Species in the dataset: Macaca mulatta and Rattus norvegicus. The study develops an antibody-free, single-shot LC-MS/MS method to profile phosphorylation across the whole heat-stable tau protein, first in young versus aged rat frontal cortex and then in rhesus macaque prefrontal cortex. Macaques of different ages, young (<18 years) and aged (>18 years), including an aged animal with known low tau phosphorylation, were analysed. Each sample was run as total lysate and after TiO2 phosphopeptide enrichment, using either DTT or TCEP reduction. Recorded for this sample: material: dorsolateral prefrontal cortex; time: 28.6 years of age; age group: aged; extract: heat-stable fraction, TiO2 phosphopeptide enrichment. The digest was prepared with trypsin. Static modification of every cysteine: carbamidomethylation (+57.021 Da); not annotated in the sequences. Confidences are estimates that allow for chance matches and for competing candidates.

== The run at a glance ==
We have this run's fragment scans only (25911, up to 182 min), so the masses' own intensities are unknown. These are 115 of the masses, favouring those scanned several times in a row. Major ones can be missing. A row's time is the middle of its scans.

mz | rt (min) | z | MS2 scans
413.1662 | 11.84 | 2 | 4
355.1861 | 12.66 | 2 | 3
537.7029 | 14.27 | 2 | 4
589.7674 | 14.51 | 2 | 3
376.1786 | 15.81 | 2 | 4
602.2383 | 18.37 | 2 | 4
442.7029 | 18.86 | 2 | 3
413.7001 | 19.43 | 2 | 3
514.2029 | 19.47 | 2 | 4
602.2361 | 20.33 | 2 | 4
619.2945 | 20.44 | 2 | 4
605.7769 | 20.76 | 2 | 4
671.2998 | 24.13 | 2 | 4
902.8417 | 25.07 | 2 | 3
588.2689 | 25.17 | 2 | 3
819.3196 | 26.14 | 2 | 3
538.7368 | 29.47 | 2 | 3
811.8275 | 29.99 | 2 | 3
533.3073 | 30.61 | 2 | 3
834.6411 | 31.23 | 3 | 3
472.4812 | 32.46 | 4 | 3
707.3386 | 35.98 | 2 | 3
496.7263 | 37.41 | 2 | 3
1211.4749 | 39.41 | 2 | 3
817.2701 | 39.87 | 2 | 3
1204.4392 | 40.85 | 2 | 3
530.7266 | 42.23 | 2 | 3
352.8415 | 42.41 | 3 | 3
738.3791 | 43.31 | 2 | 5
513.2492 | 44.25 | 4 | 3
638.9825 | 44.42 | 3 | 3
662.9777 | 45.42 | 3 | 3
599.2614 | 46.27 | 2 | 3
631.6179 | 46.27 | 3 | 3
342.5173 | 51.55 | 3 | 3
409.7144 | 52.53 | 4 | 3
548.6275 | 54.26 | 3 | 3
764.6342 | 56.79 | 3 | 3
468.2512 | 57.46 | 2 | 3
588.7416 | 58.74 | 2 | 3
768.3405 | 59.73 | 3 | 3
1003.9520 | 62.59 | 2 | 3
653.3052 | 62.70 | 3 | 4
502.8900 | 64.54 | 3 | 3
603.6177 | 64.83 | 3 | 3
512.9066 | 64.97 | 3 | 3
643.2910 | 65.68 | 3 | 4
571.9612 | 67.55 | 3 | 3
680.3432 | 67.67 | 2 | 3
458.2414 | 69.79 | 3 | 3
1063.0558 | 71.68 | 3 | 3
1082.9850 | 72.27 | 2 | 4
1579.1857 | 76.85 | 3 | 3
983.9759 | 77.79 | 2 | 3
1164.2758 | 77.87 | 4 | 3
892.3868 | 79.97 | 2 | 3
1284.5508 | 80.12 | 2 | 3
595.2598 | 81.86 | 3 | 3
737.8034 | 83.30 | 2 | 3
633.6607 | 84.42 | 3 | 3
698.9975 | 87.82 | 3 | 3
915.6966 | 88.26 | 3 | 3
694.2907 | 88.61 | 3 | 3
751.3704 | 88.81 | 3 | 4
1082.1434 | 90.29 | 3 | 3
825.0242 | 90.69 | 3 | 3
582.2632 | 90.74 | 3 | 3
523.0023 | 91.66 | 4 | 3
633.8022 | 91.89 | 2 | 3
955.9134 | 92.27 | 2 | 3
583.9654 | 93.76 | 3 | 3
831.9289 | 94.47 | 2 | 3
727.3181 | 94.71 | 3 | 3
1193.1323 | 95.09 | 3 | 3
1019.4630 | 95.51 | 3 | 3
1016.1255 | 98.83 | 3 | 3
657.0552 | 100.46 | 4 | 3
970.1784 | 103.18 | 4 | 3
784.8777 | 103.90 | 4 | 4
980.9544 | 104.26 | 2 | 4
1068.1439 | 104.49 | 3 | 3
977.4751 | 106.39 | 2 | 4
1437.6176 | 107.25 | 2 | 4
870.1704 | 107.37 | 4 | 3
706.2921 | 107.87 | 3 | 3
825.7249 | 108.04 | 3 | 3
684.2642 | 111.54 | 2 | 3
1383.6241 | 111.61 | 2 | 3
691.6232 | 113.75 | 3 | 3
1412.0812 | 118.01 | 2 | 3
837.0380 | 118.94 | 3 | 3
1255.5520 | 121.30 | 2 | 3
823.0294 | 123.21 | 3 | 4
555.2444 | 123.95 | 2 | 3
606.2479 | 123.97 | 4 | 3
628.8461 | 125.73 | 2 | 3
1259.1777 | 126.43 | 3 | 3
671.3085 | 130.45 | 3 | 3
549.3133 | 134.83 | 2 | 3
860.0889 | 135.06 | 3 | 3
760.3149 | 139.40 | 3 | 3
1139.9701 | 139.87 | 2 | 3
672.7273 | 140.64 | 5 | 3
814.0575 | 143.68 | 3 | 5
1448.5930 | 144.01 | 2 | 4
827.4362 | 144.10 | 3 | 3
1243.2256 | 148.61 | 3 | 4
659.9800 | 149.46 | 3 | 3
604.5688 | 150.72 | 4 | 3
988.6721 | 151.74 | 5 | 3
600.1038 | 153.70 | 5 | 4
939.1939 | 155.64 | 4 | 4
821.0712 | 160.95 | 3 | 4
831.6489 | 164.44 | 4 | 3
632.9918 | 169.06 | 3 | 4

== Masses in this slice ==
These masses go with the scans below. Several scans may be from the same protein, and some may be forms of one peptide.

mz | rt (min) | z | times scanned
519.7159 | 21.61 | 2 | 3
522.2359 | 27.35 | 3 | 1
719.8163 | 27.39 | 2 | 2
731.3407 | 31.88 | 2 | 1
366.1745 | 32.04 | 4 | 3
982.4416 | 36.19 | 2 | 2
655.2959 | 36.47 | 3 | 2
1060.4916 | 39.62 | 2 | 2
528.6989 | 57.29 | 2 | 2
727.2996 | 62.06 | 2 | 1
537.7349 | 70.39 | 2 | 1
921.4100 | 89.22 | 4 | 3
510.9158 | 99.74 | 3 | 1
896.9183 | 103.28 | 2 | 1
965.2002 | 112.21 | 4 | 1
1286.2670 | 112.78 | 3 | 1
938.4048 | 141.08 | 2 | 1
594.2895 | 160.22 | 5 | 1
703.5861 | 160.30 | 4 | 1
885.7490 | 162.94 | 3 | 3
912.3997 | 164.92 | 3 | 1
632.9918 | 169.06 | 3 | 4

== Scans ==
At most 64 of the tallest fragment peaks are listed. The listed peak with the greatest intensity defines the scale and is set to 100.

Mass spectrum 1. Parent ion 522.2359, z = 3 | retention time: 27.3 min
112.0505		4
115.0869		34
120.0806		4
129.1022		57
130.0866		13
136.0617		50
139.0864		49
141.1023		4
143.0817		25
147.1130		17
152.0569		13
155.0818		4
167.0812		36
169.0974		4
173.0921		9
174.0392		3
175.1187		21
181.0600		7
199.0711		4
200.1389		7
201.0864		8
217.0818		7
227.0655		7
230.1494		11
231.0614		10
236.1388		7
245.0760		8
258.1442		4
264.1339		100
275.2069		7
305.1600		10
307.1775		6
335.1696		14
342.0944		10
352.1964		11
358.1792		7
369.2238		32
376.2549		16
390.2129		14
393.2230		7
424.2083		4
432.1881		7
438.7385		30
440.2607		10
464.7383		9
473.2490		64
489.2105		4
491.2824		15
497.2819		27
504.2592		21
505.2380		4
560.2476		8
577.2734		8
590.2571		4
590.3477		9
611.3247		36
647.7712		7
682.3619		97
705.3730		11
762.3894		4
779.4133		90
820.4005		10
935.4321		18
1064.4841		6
Matched peaks: y1-H2O (129.1022) | a2 (115.0869) | b2 (143.0817) | y8 (935.4321) | y1 (147.1130) | y3 (376.2549) | y4 (491.2824) | y1-NH3 (130.0866) | y6 (705.3730) | y7 (820.4005) | y5 (590.3477) | y2 (275.2069)
Proposed peptide: AAEDDKDDDVDTKK
Confidence: high
Next best: none close
From: a variant or close relative of Prothymosin alpha (PTMA, F7GZS2)

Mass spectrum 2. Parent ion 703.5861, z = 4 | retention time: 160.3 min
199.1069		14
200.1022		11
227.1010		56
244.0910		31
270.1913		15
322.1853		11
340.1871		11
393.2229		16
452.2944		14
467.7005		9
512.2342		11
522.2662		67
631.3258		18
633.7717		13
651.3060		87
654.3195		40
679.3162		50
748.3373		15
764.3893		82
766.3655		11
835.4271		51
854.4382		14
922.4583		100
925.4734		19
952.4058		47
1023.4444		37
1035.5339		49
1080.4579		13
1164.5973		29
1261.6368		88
Matched peaks: y8 (922.4583) | y11 (1261.6368) | y5 (651.3060) | y6 (764.3893) | y4 (522.2662) | int(PE) (227.1010) | y7 (835.4271) | b5 (679.3162) | y9 (1035.5339) | b8 (952.4058) | b9 (1023.4444) | int(GEG) (244.0910) | y10 (1164.5973) | b9-H3PO4 (925.4734) | y11++ (631.3258) | y3 (393.2229) | b2 (270.1913) | b6-H2O (748.3373) | b4-H3PO4 (452.2944) | b8-H3PO4 (854.4382) | int(PE-CO) (199.1069) | b10 (1080.4579) | b12++ (633.7717) | y2 (322.1853) | int(PEL) (340.1871) | int(GAA) (200.1022) | b9++ (512.2342) | b8-H2O++ (467.7005)
Proposed peptide: RLS(ph)LESEGAGEGAAAAPELSALEEAFR
Confidence: high
Next best: none close
From: Tubulin polymerization-promoting protein (TPPP, F6YD17)

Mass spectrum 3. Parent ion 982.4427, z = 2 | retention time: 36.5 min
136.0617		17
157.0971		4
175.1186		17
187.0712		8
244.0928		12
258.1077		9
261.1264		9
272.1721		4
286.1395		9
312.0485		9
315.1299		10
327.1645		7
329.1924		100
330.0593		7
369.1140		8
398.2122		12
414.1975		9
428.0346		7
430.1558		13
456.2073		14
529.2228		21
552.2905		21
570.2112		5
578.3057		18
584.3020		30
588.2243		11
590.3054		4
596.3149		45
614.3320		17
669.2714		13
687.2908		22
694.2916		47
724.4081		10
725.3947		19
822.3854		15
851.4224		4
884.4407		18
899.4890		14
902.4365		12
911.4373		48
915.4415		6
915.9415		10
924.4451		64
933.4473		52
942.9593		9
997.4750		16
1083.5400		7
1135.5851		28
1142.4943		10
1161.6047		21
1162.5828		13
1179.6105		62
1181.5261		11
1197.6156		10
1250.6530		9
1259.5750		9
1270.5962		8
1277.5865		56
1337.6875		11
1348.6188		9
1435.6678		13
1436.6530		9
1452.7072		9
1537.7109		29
Matched peaks: y3 (329.1924) | y11-H3PO4 (1179.6105) | y11 (1277.5865) | precursor-H3PO4++ (933.4473) | y6 (694.2916) | y6-H3PO4 (596.3149) | int(PTQEK) (584.3020) | b15-H3PO4 (1537.7109) | b7 (687.2908) | b5 (529.2228) | y1 (175.1186) | y7 (822.3854) | int(PTQE) (456.2073) | int(GEQD) (430.1558) | y13 (1435.6678) | int(QD) (244.0928) | y4-H3PO4 (398.2122) | y13-H3PO4 (1337.6875) | y7-H3PO4 (724.4081) | int(GEQ) (315.1299) | b11 (1142.4943) | y14-H3PO4 (1452.7072) | y11-H2O (1259.5750) | int(EQ) (258.1077) | y12-H3PO4 (1250.6530) | y12 (1348.6188) | b3 (286.1395) | b4 (414.1975) | int(GE) (187.0712) | b12 (1270.5962) | int(PTQ) (327.1645) | b2 (157.0971) | y11-H3PO4++ (590.3054)
Proposed peptide: VGEQDSAPTQEKPTS(ph)PGR
Confidence: high
Next best: none close
From: Sorbin and SH3 domain containing 1 (SORBS1, A0A5F8AKS6)

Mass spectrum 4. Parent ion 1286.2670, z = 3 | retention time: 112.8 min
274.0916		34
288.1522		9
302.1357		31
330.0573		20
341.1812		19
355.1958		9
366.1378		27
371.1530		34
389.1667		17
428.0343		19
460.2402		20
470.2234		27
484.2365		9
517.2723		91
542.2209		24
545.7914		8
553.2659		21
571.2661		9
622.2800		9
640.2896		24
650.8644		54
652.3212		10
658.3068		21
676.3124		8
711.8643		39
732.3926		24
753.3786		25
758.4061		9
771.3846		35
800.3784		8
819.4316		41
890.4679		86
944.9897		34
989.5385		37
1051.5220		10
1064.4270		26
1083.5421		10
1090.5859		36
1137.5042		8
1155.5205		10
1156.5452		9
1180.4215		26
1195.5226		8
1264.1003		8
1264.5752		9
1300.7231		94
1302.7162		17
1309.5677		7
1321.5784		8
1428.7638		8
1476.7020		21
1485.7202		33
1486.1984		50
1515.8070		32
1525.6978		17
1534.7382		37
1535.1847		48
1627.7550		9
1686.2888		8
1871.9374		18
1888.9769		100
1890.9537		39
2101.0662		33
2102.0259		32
Matched peaks: y18 (1888.9769) | y13 (1300.7231) | y5 (517.2723) | y9 (890.4679) | y13++ (650.8644) | y8 (819.4316) | y10 (989.5385) | y11 (1090.5859) | b8-H2O (771.3846) | y18++ (944.9897) | b4-H2O (371.1530) | y20 (2101.0662) | y15 (1515.8070) | b3 (302.1357) | b5-H2O (470.2234) | y7 (732.3926) | b7-H2O (658.3068) | y18-NH3 (1871.9374) | b4 (389.1667) | y29-NH3++ (1525.6978) | b11-H2O (1083.5421) | b6-H2O (571.2661) | y15++ (758.4061) | y11++ (545.7914) | y14 (1428.7638) | b7 (676.3124) | y24++ (1264.1003)
Proposed peptide: TAESVTSLPSQNNGTTS(ph)PDPFESQPLTVASSKPSSAR at M+1
Confidence: low
Next best: TAESVTSLPSQNN(deam)GT(ph)TSPDPFESQPLTVASSKPSSAR (very low); TAESVTSLPSQNNGTT(ph)SPDPFESQPLTVASSKPSSAR at M+1 (very low)
From: Epsin 2 (EPN2, F7H3R9), if the peptide is right

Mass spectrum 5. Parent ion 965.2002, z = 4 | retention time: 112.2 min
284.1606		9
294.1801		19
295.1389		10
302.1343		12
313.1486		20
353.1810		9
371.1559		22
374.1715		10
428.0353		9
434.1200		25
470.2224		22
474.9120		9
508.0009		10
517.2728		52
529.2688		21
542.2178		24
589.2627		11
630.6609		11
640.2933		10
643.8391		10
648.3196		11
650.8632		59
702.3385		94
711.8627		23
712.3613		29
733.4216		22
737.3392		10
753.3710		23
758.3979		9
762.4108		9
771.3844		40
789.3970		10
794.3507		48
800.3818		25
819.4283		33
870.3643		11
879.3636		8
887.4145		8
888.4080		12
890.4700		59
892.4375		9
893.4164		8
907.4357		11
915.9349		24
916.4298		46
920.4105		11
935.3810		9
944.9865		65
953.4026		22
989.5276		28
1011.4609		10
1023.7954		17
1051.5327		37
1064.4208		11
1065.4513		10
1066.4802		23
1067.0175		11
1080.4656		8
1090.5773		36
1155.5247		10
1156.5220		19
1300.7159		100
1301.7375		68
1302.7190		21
Matched peaks: y13 (1300.7159) | y18++ (944.9865) | y13++ (650.8632) | y9 (890.4700) | y5 (517.2728) | b8-H2O (771.3844) | y11 (1090.5773) | y8 (819.4283) | y10 (989.5276) | b4-H2O (371.1559) | b5-H2O (470.2224) | int(PSQ) (313.1486) | b3 (302.1343) | int(PFESQ) (589.2627) | int(PSQ-H2O) (295.1389) | b8 (789.3970) | int(PFE) (374.1715) | y15++ (758.3979)
Proposed peptide: TAESVTSLPSQNNGTTS(ph)PDPFESQPLTVASSKPSSAR at M+2
Confidence: low
Next best: TAESVTSLPS(ph)QNN(deam)GTTSPDPFESQPLTVASSKPSSAR at M+1 (very low); TAESVTSLPSQNNGTT(ph)SPDPFESQPLTVASSKPSSAR at M+2 (very low); TAESVTSLPS(ph)QNNGTTSPDPFESQPLTVASSKPSSAR at M+2 (very low)
From: Epsin 2 (EPN2, F7H3R9), if the peptide is right

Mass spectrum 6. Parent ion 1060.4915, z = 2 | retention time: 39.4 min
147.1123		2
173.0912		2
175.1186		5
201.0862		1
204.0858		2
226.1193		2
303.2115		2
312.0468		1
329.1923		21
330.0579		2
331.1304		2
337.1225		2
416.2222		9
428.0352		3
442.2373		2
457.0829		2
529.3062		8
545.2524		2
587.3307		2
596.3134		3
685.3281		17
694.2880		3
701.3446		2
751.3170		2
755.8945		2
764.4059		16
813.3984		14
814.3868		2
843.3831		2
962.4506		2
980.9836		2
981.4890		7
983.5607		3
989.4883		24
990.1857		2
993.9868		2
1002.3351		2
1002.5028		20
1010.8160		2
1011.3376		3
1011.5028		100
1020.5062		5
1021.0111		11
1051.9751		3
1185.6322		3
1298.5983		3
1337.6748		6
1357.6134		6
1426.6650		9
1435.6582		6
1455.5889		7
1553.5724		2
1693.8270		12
Relative to scan 3, this peptide measures about 156.10 Da heavier. Recurring here: that scan's y1, y3, y6 and y13. Moved by the same mass: that scan's b3 to 442.2373 (b4 here), b5 to 685.3281 (b6 here), b7 to 843.3831 (b8 here), b11 to 1298.5983 (b12 here), b12 to 1426.6650 (b13 here).
Matched peaks: precursor-H3PO4++ (1011.5028) | y3 (329.1923) | b6 (685.3281) | b16-H3PO4 (1693.8270) | b13 (1426.6650) | y13 (1435.6582) | y13-H3PO4 (1337.6748) | y1 (175.1186) | y6-H3PO4 (596.3134) | precursor-NH3++ (1051.9751) | b12 (1298.5983) | y6 (694.2880) | b4 (442.2373) | b8 (843.3831)
Proposed peptide: RVGEQDSAPTQEKPTS(ph)PGR
Confidence: low
Next best: RVGEQDSAPTQEKPT(ph)SPGR (low)
From: Sorbin and SH3 domain containing 1 (SORBS1, A0A5F8AKS6)

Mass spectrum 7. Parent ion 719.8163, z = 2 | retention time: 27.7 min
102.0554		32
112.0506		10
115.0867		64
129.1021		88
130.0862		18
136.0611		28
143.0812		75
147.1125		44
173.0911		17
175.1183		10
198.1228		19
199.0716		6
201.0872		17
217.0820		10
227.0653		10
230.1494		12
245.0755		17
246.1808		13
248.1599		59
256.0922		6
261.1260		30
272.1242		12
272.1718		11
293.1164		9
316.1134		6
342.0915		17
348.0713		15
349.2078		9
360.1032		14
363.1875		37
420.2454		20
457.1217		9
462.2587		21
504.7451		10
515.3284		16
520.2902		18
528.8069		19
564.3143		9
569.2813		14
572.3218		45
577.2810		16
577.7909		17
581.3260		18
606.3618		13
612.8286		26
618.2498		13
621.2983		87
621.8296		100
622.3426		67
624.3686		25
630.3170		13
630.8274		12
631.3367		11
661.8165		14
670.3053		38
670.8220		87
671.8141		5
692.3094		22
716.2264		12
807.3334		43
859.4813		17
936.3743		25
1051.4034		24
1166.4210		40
Matched peaks: y1-H2O (129.1021) | b2 (143.0812) | a2 (115.0867) | y2 (248.1599) | y1 (147.1125) | y7 (807.3334) | y3 (363.1875) | immonium E (102.0554) | y6 (692.3094) | y4 (462.2587) | y1-NH3 (130.0862) | int(EDD-H2O) (342.0915) | y5 (577.2810) | int(EDD) (360.1032) | y2-H2O (230.1494) | b3 (272.1242) | int(AED) (316.1134)
Proposed peptide: AAEDDKDDDVDTK at M+2
Confidence: fairly high
Next best: none close
From: a variant or close relative of Prothymosin alpha (PTMA, F7GZS2)

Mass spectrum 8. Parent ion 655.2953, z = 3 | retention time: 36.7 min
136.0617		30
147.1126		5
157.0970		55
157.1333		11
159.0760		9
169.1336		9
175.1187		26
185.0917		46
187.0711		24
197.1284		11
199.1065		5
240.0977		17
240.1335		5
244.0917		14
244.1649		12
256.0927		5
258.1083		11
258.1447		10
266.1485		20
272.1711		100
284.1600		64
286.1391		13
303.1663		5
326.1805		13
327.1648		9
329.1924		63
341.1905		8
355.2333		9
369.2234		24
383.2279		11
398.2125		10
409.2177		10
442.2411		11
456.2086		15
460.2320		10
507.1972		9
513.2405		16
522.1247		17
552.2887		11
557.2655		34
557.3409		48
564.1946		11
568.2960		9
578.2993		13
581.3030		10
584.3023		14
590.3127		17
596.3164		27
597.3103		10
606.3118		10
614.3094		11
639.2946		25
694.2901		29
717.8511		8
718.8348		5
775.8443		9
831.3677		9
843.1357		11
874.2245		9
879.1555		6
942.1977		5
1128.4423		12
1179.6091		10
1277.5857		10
The same neutral mass as scan 3, at another charge and at about the same time. Shared peaks include that scan's b2, b3, y1, y3, y6 and y11.
Matched peaks: y3 (329.1924) | b2 (157.0970) | y6 (694.2901) | y6-H3PO4 (596.3164) | y1 (175.1187) | y11++ (639.2946) | y11-H3PO4++ (590.3127) | int(PTQE) (456.2086) | int(PTQEK) (584.3023) | b3 (286.1391) | y4-H3PO4 (398.2125) | a3 (258.1447) | y11-H3PO4 (1179.6091) | y11 (1277.5857) | y14++ (775.8443) | int(PTQ) (327.1648) | y15-NH3++ (831.3677)
Proposed peptide: VGEQDSAPTQEKPTS(ph)PGR
Confidence: fairly high
Next best: none close
From: Sorbin and SH3 domain containing 1 (SORBS1, A0A5F8AKS6)

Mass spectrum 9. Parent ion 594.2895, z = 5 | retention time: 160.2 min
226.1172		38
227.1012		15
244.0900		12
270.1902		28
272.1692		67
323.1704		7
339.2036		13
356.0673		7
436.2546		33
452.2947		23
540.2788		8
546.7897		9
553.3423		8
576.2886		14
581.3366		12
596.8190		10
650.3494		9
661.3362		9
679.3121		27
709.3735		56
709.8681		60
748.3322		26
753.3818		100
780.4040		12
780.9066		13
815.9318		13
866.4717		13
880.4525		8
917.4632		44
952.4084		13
Compared with scan 2, the neutral mass is about 156.10 Da heavier. Recurring here: scan 2's b2, b5 and b8. Moved by the same mass, divided by the ion's charge: that scan's y11++ to 709.3735 (y12++ here).
Matched peaks: y12++ (709.3735) | b2 (270.1902) | b5 (679.3121) | b6-H2O (748.3322) | b4-H3PO4 (452.2947) | y15++ (815.9318) | b8 (952.4084) | y14++ iso1 (780.9066) | int(GEG) (244.0900) | b5-H3PO4 (581.3366) | y14++ (780.4040) | y5-NH3 (661.3362)
Proposed peptide: RLS(ph)LESEGAGEGAAAAPELSALEEAFRR
Confidence: fairly high
Next best: none close
From: Tubulin polymerization-promoting protein (TPPP, F6YD17)

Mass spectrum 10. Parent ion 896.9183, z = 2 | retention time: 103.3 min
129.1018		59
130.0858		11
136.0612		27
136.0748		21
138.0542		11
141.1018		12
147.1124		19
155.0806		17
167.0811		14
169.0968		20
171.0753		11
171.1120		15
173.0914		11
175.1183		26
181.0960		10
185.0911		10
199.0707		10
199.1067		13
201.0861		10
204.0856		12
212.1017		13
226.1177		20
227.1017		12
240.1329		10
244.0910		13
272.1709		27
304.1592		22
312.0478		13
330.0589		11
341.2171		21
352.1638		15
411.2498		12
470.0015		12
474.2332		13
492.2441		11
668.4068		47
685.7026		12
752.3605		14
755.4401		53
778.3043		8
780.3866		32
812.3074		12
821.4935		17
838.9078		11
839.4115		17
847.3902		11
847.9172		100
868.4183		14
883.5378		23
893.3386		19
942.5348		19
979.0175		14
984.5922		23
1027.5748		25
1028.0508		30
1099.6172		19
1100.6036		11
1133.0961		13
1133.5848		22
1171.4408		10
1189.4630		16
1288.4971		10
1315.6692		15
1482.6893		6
Matched peaks: precursor-H3PO4++ (847.9172) | y7 (755.4401) | y6 (668.4068) | y2 (272.1709) | y1 (175.1183) | y9 (984.5922) | y8 (883.5378) | immonium Y (136.0748) | y10 (1099.6172) | y12 (1315.6692) | b7-H3PO4 (812.3074)
Proposed peptide: YS(ph)FSEDTKSPLSVPR
Confidence: medium
Next best: YSFS(ph)EDTKSPLSVPR (very low)
From: Sorbin and SH3 domain containing 1 (SORBS1, A0A5F8AKS6)

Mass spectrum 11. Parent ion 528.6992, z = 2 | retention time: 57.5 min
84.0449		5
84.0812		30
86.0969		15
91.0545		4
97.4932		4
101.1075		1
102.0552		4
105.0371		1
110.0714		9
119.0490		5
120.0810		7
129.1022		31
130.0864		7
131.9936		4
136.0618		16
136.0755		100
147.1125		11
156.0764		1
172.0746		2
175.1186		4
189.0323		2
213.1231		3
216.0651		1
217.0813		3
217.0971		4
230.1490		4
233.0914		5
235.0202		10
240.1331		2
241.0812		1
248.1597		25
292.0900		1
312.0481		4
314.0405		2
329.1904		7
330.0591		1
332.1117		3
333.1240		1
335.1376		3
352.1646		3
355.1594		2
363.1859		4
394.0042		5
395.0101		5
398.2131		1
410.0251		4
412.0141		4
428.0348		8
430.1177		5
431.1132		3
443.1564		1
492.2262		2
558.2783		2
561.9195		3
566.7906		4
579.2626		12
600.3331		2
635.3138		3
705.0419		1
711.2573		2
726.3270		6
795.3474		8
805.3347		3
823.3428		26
Matched peaks: immonium Y (136.0755) | y1-H2O (129.1022) | immonium K-NH3 (84.0812) | y2 (248.1597) | y5 (579.2626) | y1 (147.1125) | y7-H3PO4 (795.3474) | y1-NH3 (130.0864) | immonium F (120.0810) | y6 (726.3270) | immonium E-H2O (84.0449) | b2-H3PO4 (233.0914) | immonium E (102.0552) | y2-H2O (230.1490) | y3 (363.1859) | int(SE) (217.0813) | y4 (492.2262) | b6-H3PO4 (711.2573) | immonium K (101.1075)
Proposed peptide: YS(ph)FSEDTK
Confidence: high
Next best: none close
From: Sorbin and SH3 domain containing 1 (SORBS1, A0A5F8AKS6)

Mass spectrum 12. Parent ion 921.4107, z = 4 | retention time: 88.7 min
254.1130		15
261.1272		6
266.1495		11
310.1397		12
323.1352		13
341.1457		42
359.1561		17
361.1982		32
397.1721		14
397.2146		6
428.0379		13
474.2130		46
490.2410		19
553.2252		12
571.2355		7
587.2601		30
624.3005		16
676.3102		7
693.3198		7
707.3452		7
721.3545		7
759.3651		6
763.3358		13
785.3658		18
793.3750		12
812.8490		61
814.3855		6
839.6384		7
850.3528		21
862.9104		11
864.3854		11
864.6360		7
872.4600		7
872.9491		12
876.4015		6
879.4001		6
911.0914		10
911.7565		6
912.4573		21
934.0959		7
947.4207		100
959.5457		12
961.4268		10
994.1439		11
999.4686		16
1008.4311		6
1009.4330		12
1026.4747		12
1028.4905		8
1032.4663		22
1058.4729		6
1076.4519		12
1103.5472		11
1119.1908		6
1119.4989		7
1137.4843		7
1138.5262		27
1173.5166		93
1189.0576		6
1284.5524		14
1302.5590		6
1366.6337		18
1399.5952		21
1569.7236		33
Matched peaks: y8 (947.4207) | y10 (1173.5166) | y8++ (474.2130) | int(QET-H2O) (341.1457) | y14 (1569.7236) | y2 (361.1982) | y10++ (587.2601) | y20++ (1138.5262) | y3 (490.2410) | y14++ (785.3658) | int(QET) (359.1561) | y11-H2O (1284.5524) | b4-H2O (397.1721) | y6 (763.3358) | y9 (1076.4519) | b3-H2O (310.1397) | y24+++ (911.0914) | y5 (676.3102) | int(PQHESK) (707.3452) | b6-H3PO4 (571.2355) | y20+++ (759.3651) | y21++ (1189.0576) | y11 (1302.5590)
Proposed peptide: ETPSSS(ph)PVSPQETPQHESKPGLEPEPSSADEWR
Confidence: very low
Next best: ET(ph)PSSSPVSPQETPQHESKPGLEPEPSSADEWR (very low); ETPSSSPVS(ph)PQETPQHESKPGLEPEPSSADEWR (very low); ETPS(ph)SSPVSPQETPQHESKPGLEPEPSSADEWR (very low)
From: Sorbin and SH3 domain containing 1 (SORBS1, A0A5F8AKS6), if the peptide is right

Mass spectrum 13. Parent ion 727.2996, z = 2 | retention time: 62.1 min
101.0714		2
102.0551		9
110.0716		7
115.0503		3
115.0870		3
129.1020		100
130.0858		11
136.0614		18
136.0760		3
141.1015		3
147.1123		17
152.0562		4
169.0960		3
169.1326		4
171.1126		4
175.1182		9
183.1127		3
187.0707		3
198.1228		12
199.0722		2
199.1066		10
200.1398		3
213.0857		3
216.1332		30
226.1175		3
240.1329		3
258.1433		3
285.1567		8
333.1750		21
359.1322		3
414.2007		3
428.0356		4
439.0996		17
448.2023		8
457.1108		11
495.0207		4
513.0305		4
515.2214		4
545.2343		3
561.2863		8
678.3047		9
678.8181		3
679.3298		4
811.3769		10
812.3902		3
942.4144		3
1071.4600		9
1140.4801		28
Matched peaks: y1-H2O (129.1020) | b2 (216.1332) | y10-H3PO4 (1140.4801) | y3 (333.1750) | y1 (147.1123) | b2-H2O (198.1228) | y1-NH3 (130.0858) | y7 (811.3769) | b2-NH3 (199.1066) | immonium E (102.0551) | precursor-H3PO4++ (678.3047) | y9 (1071.4600) | b3-H3PO4 (285.1567) | y4 (448.2023) | y5 (561.2863) | y8 (942.4144) | int(GE) (187.0707) | immonium Y (136.0760) | y2-H2O (258.1433) | b5-H3PO4 (545.2343) | b4-H3PO4 (414.2007)
Proposed peptide: SKS(ph)EMSYIDGEK
Confidence: high
Next best: none close
From: Sorbin and SH3 domain containing 1 (SORBS1, A0A5F8AKS6)

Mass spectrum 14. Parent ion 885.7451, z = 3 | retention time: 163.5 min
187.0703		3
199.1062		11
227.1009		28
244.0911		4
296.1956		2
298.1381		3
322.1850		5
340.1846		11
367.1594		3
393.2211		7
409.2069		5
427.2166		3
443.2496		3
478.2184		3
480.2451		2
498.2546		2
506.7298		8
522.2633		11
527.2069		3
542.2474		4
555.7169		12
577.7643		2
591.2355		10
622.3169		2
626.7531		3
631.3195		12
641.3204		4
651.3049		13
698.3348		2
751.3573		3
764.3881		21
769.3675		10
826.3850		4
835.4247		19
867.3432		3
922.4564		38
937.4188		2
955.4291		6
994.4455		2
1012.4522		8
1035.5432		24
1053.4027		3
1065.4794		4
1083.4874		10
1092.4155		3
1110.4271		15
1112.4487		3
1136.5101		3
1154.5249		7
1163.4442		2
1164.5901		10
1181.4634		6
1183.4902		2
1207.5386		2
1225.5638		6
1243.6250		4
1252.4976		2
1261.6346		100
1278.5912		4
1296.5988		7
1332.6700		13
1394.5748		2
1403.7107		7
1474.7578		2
Relative to scan 2, this peptide measures about 156.10 Da lighter. Recurring here: scan 2's y5, y6, y7, y8, y9, y10, y11 and y11++. Moved by the same mass: scan 2's b9 to 867.3432 (b8 here).
Matched peaks: y11 (1261.6346) | y8 (922.4564) | int(PE) (227.1009) | y9 (1035.5432) | y6 (764.3881) | y7 (835.4247) | b11 (1110.4271) | y5 (651.3049) | y12 (1332.6700) | y11++ (631.3195) | y4 (522.2633) | int(PE-CO) (199.1062) | int(PEL) (340.1846) | b12-H3PO4 (1083.4874) | y10 (1164.5901) | b8-H3PO4 (769.3675) | b11-H3PO4 (1012.4522) | b13-H3PO4 (1154.5249) | b15-H3PO4 (1296.5988) | y3 (393.2211) | y13 (1403.7107) | b10-H3PO4 (955.4291) | b14-H3PO4 (1225.5638) | b12 (1181.4634) | y7-H2O++ (409.2069) | y2 (322.1850) | int(GEG) (244.0911) | y11-H2O (1243.6250) | b9-H3PO4 (826.3850) | int(EG) (187.0703) | int(APE) (298.1381) | b4 (443.2496) | int(PELS) (427.2166) | b10 (1053.4027) | b8 (867.3432) | b11-H2O (1092.4155) | int(PELSA) (498.2546) | y11-H2O++ (622.3169) | b7-H3PO4 (698.3348) | b13 (1252.4976) | b15 (1394.5748) | b3-H2O (296.1956) | b12-H2O (1163.4442)
Proposed peptide: LSLES(ph)EGAGEGAAAAPELSALEEAFR
Confidence: fairly high
Next best: LS(ph)LESEGAGEGAAAAPELSALEEAFR (very low)
From: Tubulin polymerization-promoting protein (TPPP, F6YD17)

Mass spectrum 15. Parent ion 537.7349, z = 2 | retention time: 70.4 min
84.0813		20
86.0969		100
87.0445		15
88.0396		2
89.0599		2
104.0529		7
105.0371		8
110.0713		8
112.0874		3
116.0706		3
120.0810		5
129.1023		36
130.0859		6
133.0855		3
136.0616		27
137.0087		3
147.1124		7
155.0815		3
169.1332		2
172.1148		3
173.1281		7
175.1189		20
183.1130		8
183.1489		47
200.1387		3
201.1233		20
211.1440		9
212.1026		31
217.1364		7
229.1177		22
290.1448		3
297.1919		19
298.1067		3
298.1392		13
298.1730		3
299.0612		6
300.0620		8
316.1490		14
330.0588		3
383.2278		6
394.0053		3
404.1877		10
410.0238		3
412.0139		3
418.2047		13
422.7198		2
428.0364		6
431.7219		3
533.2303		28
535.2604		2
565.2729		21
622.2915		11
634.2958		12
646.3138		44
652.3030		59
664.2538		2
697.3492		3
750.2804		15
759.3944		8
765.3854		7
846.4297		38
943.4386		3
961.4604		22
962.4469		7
Matched peaks: immonium L/I (86.0969) | y6-H3PO4 (652.3030) | b3 (212.1026) | y5-H3PO4 (565.2729) | y1 (175.1189) | y6 (750.2804) | y4-H3PO4 (418.2047) | y7-H3PO4 (765.3854) | immonium F (120.0810) | y8-H3PO4++ (431.7219) | immonium R-NH3 (112.0874)
Proposed peptide: GGPISFS(ph)SSR
Confidence: low
Next best: GGPISFSS(ph)SR (very low); GGPISFSSS(ph)R (very low)
From: Myosin-10 (MYH10, A0A5F7ZJP4)
Another precursor seems to contribute: IDSLLENDR [z=2] - b2 (229.1177) | y2 (290.1448) | b3 (316.1490) | y3 (404.1877) | y4 (533.2303) | y5 (646.3138) | y6 (759.3944) | y7 (846.4297) | y8 (961.4604)

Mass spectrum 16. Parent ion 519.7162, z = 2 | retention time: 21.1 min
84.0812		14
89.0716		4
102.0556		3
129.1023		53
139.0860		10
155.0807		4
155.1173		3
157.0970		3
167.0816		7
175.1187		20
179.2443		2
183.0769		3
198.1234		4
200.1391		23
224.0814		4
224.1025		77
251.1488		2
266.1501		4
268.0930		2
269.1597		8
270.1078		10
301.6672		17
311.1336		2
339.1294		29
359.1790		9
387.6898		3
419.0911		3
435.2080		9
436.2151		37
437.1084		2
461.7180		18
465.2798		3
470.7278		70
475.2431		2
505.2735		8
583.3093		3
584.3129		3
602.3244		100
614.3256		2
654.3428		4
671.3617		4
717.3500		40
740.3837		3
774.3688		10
Matched peaks: y5 (602.3244) | b3-H3PO4 (224.1025) | precursor-H3PO4++ (470.7278) | y6 (717.3500) | y8++ (436.2151) | b4-H3PO4 (339.1294) | y1 (175.1187) | y5++ (301.6672) | immonium K-NH3 (84.0812) | int(PGD) (270.1078) | y7 (774.3688) | y6++ (359.1790) | y4 (505.2735) | b2-H3PO4 (167.0816) | int(PG) (155.0807) | y5-H2O (584.3129) | y7++ (387.6898) | b4-H2O (419.0911) | b4 (437.1084)
Proposed peptide: S(ph)PGDPSKDR
Confidence: high
Next best: none close
From: Tubulin polymerization-promoting protein (TPPP, F6YD17)

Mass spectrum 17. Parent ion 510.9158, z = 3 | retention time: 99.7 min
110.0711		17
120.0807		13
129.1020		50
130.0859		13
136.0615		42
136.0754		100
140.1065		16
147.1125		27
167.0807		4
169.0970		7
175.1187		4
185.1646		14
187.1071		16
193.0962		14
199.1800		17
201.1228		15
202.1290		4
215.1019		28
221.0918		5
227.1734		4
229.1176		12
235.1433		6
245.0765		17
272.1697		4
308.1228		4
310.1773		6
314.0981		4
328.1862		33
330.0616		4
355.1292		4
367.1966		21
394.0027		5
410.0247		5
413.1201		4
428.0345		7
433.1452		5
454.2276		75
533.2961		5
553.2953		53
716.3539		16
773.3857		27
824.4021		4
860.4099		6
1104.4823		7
Matched peaks: immonium Y (136.0754) | y4 (454.2276) | y5 (553.2953) | y1-H2O (129.1020) | b3 (328.1862) | b2 (215.1019) | y1 (147.1125) | y7 (773.3857) | y3 (367.1966) | int(DE) (245.0765) | a2 (187.1071) | y6 (716.3539) | int(DL-CO) (201.1228) | int(GY-CO) (193.0962) | y1-NH3 (130.0859) | int(DL) (229.1176) | y10 (1104.4823) | y8 (860.4099) | y2 (310.1773) | int(GY) (221.0918) | int(SGY) (308.1228)
Proposed peptide: VDLVDESGYVSGYK
Confidence: high
Next best: none close
From: Tubulin polymerization-promoting protein (TPPP, F6YD17)

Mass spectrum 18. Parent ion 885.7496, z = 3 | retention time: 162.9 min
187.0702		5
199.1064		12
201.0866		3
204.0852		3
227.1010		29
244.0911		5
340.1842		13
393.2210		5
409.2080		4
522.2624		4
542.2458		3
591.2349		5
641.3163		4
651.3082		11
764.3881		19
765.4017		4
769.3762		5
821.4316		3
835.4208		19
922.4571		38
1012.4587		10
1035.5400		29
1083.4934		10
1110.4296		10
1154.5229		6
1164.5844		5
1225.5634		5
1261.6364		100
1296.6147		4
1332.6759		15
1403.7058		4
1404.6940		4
Matched peaks: y11 (1261.6364) | y8 (922.4571) | y9 (1035.5400) | int(PE) (227.1010) | y6 (764.3881) | y7 (835.4208) | y12 (1332.6759) | int(PEL) (340.1842) | int(PE-CO) (199.1064) | y5 (651.3082) | b11-H3PO4 (1012.4587) | b12-H3PO4 (1083.4934) | b11 (1110.4296) | b13-H3PO4 (1154.5229) | y10 (1164.5844) | b8-H3PO4 (769.3762) | y3 (393.2210) | int(GEG) (244.0911) | int(EG) (187.0702) | b14-H3PO4 (1225.5634) | y7-H2O++ (409.2080) | b6-H3PO4 (641.3163) | y13 (1403.7058) | y4 (522.2624) | int(EA) (201.0866)
Proposed peptide: LS(ph)LESEGAGEGAAAAPELSALEEAFR
Confidence: low
Next best: LSLES(ph)EGAGEGAAAAPELSALEEAFR (low)
From: Tubulin polymerization-promoting protein (TPPP, F6YD17)

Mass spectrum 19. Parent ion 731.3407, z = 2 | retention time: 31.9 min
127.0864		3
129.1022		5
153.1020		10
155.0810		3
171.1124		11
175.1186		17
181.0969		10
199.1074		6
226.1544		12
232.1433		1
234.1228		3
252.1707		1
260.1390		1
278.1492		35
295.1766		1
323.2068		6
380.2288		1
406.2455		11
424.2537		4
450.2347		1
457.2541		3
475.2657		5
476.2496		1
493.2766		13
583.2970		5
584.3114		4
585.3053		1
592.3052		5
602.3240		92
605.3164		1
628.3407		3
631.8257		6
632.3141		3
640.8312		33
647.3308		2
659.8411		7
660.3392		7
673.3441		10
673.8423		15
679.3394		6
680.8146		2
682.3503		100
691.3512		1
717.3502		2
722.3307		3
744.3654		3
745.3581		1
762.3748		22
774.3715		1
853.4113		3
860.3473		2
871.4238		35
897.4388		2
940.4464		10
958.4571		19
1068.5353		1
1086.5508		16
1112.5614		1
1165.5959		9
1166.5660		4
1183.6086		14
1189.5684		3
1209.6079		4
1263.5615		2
Relative to scan 16, this peptide measures about 423.25 Da heavier. Recurring here: scan 16's y1, y5, y6 and y7. Shifted by that mass: that scan's b4 to 860.3473 (b8 here).
Matched peaks: precursor-H3PO4++ (682.3503) | y5 (602.3240) | y8 (871.4238) | b3-H3PO4 (278.1492) | y12++ (640.8312) | b8-H3PO4 (762.3748) | y9 (958.4571) | y1 (175.1186) | y10 (1086.5508) | y11 (1183.6086) | b5-H3PO4 (493.2766) | int(PK) (226.1544) | b4-H3PO4 (406.2455) | b2-H3PO4 (181.0969) | y9-H2O (940.4464) | y11-H2O (1165.5959) | int(PPK) (323.2068) | y12-H2O++ (631.8257) | y11++ (592.3052) | y11-H2O++ (583.2970) | y5-H2O (584.3114) | y11-NH3 (1166.5660) | int(PG) (155.0810) | int(PG-CO) (127.0864) | precursor-H2O++ (722.3307) | y12-NH3++ (632.3141) | y8-H2O (853.4113) | b8 (860.3473) | y6 (717.3502) | y7 (774.3715) | y10-H2O (1068.5353)
Proposed peptide: T(ph)PPKSPGDPSKDR
Confidence: high
Next best: none close
From: Tubulin polymerization-promoting protein (TPPP, F6YD17)

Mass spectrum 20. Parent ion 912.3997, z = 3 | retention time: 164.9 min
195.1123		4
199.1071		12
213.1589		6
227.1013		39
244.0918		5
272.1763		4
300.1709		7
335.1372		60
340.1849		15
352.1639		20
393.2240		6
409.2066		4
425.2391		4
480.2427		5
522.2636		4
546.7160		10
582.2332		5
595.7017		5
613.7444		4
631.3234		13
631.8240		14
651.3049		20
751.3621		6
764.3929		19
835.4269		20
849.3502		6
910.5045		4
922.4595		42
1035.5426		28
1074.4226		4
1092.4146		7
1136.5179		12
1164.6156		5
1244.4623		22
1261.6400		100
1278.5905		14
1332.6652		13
Compared with scan 14, the neutral mass is about 79.96 Da heavier. The peaks in common include that scan's y5, y6, y7, y8, y9, y11, y11++ and y12.
Matched peaks: y11 (1261.6400) | y8 (922.4595) | int(PE) (227.1013) | y9 (1035.5426) | y7 (835.4269) | y5 (651.3049) | y6 (764.3929) | int(PEL) (340.1849) | y11++ iso1 (631.8240) | y11++ (631.3234) | y12 (1332.6652) | int(PE-CO) (199.1071) | b11-H3PO4 (1092.4146) | y3 (393.2240) | int(GEG) (244.0918) | y7-H2O++ (409.2066) | y4 (522.2636) | b4-H3PO4 (425.2391)
Proposed peptide: LS(ph)LES(ph)EGAGEGAAAAPELSALEEAFR
Confidence: fairly high
Next best: none close
From: Tubulin polymerization-promoting protein (TPPP, F6YD17)

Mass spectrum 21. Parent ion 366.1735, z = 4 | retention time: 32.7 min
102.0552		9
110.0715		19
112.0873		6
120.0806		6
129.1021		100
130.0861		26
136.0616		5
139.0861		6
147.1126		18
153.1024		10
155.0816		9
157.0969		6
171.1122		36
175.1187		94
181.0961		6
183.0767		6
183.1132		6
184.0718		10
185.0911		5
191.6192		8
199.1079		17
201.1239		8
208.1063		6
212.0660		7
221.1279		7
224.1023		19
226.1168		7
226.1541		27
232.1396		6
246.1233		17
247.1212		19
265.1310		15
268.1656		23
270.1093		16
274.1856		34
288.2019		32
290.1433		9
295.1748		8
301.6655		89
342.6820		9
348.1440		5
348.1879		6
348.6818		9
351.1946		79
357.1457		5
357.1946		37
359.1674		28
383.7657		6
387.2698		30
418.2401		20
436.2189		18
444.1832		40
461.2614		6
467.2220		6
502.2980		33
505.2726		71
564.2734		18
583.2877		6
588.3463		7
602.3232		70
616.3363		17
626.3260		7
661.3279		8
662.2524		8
Relative to scan 16, the neutral mass is about 423.25 Da heavier. Shared peaks include scan 16's y1, y4, y5, y5++ and y8++.
Matched peaks: y1 (175.1187) | y5++ (301.6655) | y4 (505.2726) | y5 (602.3232) | a2 (171.1122) | a3 (268.1656) | y3 (418.2401) | y8++ (436.2189) | b2 (199.1079) | int(PGD) (270.1093) | y2 (290.1433) | int(PKS(ph)PGD) (662.2524) | b2-H2O (181.0961) | immonium R-NH3 (112.0873)
Proposed peptide: TPPKS(ph)PGDPSKDR
Confidence: fairly high
Next best: T(ph)PPKSPGDPSKDR (very low)
From: Tubulin polymerization-promoting protein (TPPP, F6YD17)

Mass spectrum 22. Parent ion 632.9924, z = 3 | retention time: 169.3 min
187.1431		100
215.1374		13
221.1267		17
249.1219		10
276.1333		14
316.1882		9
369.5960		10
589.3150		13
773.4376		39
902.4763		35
Matched peaks: a2 (187.1431) | y7 (773.4376) | y8 (902.4763) | int(TF-CO) (221.1267) | int(QF) (276.1333) | y5 (589.3150) | b2 (215.1374) | int(TF) (249.1219) | b3 (316.1882)
Proposed peptide: TITFEQFQEALEELAK
Confidence: fairly high
Next best: none close
From: Tubulin polymerization-promoting protein (TPPP, F6YD17)

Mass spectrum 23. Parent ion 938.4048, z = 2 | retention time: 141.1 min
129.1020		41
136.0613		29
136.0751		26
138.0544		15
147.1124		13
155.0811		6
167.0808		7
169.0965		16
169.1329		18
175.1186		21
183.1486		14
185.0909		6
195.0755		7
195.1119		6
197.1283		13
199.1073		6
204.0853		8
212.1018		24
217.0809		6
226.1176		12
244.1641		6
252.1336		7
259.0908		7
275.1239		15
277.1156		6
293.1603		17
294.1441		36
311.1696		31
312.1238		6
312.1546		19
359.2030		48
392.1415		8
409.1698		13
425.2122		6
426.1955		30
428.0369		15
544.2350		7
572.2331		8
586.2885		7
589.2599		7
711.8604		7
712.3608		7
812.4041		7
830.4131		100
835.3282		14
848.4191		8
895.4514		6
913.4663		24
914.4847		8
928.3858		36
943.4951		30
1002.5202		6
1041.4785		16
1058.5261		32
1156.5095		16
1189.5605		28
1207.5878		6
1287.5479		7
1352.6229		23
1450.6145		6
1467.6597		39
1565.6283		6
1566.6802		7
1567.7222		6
Matched peaks: y8-H3PO4 (830.4131) | y3 (359.2030) | y13-H3PO4 (1467.6597) | b3-NH3 (294.1441) | y8 (928.3858) | y10-H3PO4 (1058.5261) | b3 (311.1696) | y9-H3PO4 (943.4951) | b4 (426.1955) | y11-H3PO4 (1189.5605) | immonium Y (136.0751) | b2 (212.1018) | y12-H3PO4 (1352.6229) | y1 (175.1186) | int(PVD) (312.1546) | int(PV-CO) (169.1329) | b3-H2O (293.1603) | y9 (1041.4785) | y10 (1156.5095) | b7 (835.3282) | b4-NH3 (409.1698) | int(PV) (197.1283) | b5-NH3 (572.2331) | b2-NH3 (195.0755) | y11 (1287.5479) | int(PS-H2O) (167.0808) | b5 (589.2599) | y6-H3PO4 (586.2885) | int(PS) (185.0909) | y13 (1565.6283) | y12 (1450.6145)
Proposed peptide: NPVDYMDLPFSAS(ph)PSR
Confidence: fairly high
Next best: NPVDYMDLPFS(ph)ASPSR (very low)
From: Sorbin and SH3 domain containing 1 (SORBS1, A0A5F8AKS6)

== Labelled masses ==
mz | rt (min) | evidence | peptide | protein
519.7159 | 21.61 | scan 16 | S(ph)PGDPSKDR | TPPP
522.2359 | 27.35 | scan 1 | AAEDDKDDDVDTKK | a variant or close relative of PTMA
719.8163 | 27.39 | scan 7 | AAEDDKDDDVDTK at M+2 | a variant or close relative of PTMA
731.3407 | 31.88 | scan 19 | T(ph)PPKSPGDPSKDR | TPPP
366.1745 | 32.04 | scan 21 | TPPKS(ph)PGDPSKDR (site uncertain) | TPPP
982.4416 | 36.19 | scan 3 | VGEQDSAPTQEKPTS(ph)PGR | SORBS1
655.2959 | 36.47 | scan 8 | VGEQDSAPTQEKPTS(ph)PGR | SORBS1
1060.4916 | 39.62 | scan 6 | RVGEQDSAPTQEKPTS(ph)PGR (site uncertain) | SORBS1
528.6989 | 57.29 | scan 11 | YS(ph)FSEDTK | SORBS1
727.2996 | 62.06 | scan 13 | SKS(ph)EMSYIDGEK | SORBS1
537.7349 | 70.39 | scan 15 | GGPISFS(ph)SSR (site uncertain) | MYH10
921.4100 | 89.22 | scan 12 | ETPSSS(ph)PVSPQETPQHESKPGLEPEPSSADEWR (only a guess) | SORBS1, if the peptide is right
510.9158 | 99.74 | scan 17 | VDLVDESGYVSGYK | TPPP
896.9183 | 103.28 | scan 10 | YS(ph)FSEDTKSPLSVPR (site uncertain) | SORBS1
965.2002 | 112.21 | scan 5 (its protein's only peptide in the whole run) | TAESVTSLPSQNNGTTS(ph)PDPFESQPLTVASSKPSSAR at M+2 (only a guess) | EPN2, if the peptide is right (rests on one peptide)
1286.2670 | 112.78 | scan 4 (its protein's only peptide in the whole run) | TAESVTSLPSQNNGTTS(ph)PDPFESQPLTVASSKPSSAR at M+1 (uncertain) | EPN2, if the peptide is right (rests on one peptide)
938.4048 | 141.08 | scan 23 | NPVDYMDLPFSAS(ph)PSR (site uncertain) | SORBS1
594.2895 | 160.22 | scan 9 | RLS(ph)LESEGAGEGAAAAPELSALEEAFRR | TPPP
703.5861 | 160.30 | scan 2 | RLS(ph)LESEGAGEGAAAAPELSALEEAFR | TPPP
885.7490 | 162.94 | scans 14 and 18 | LSLES(ph)EGAGEGAAAAPELSALEEAFR (site uncertain) | TPPP
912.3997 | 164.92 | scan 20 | LS(ph)LES(ph)EGAGEGAAAAPELSALEEAFR | TPPP
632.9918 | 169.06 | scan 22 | TITFEQFQEALEELAK | TPPP

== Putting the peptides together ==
- Scans 1 and 7: 2 peptides of Prothymosin alpha (PTMA, F7GZS2) or of its close relatives.
- Scans 2, 9, 14, 16, 17, 18, 19, 20, 21 and 22: 7 peptides of Tubulin polymerization-promoting protein (TPPP, F6YD17). These scans cover residues 14-26, 30-57, 110-125 and 193-206 of its 219 residues.
- Scans 3, 6, 8, 10, 11, 13 and 23: 6 peptides of Sorbin and SH3 domain containing 1 (SORBS1, A0A5F8AKS6). These scans cover residues 212-230, 341-367 and 1303-1318 of its 1404 residues. Scan 12 may belong here too.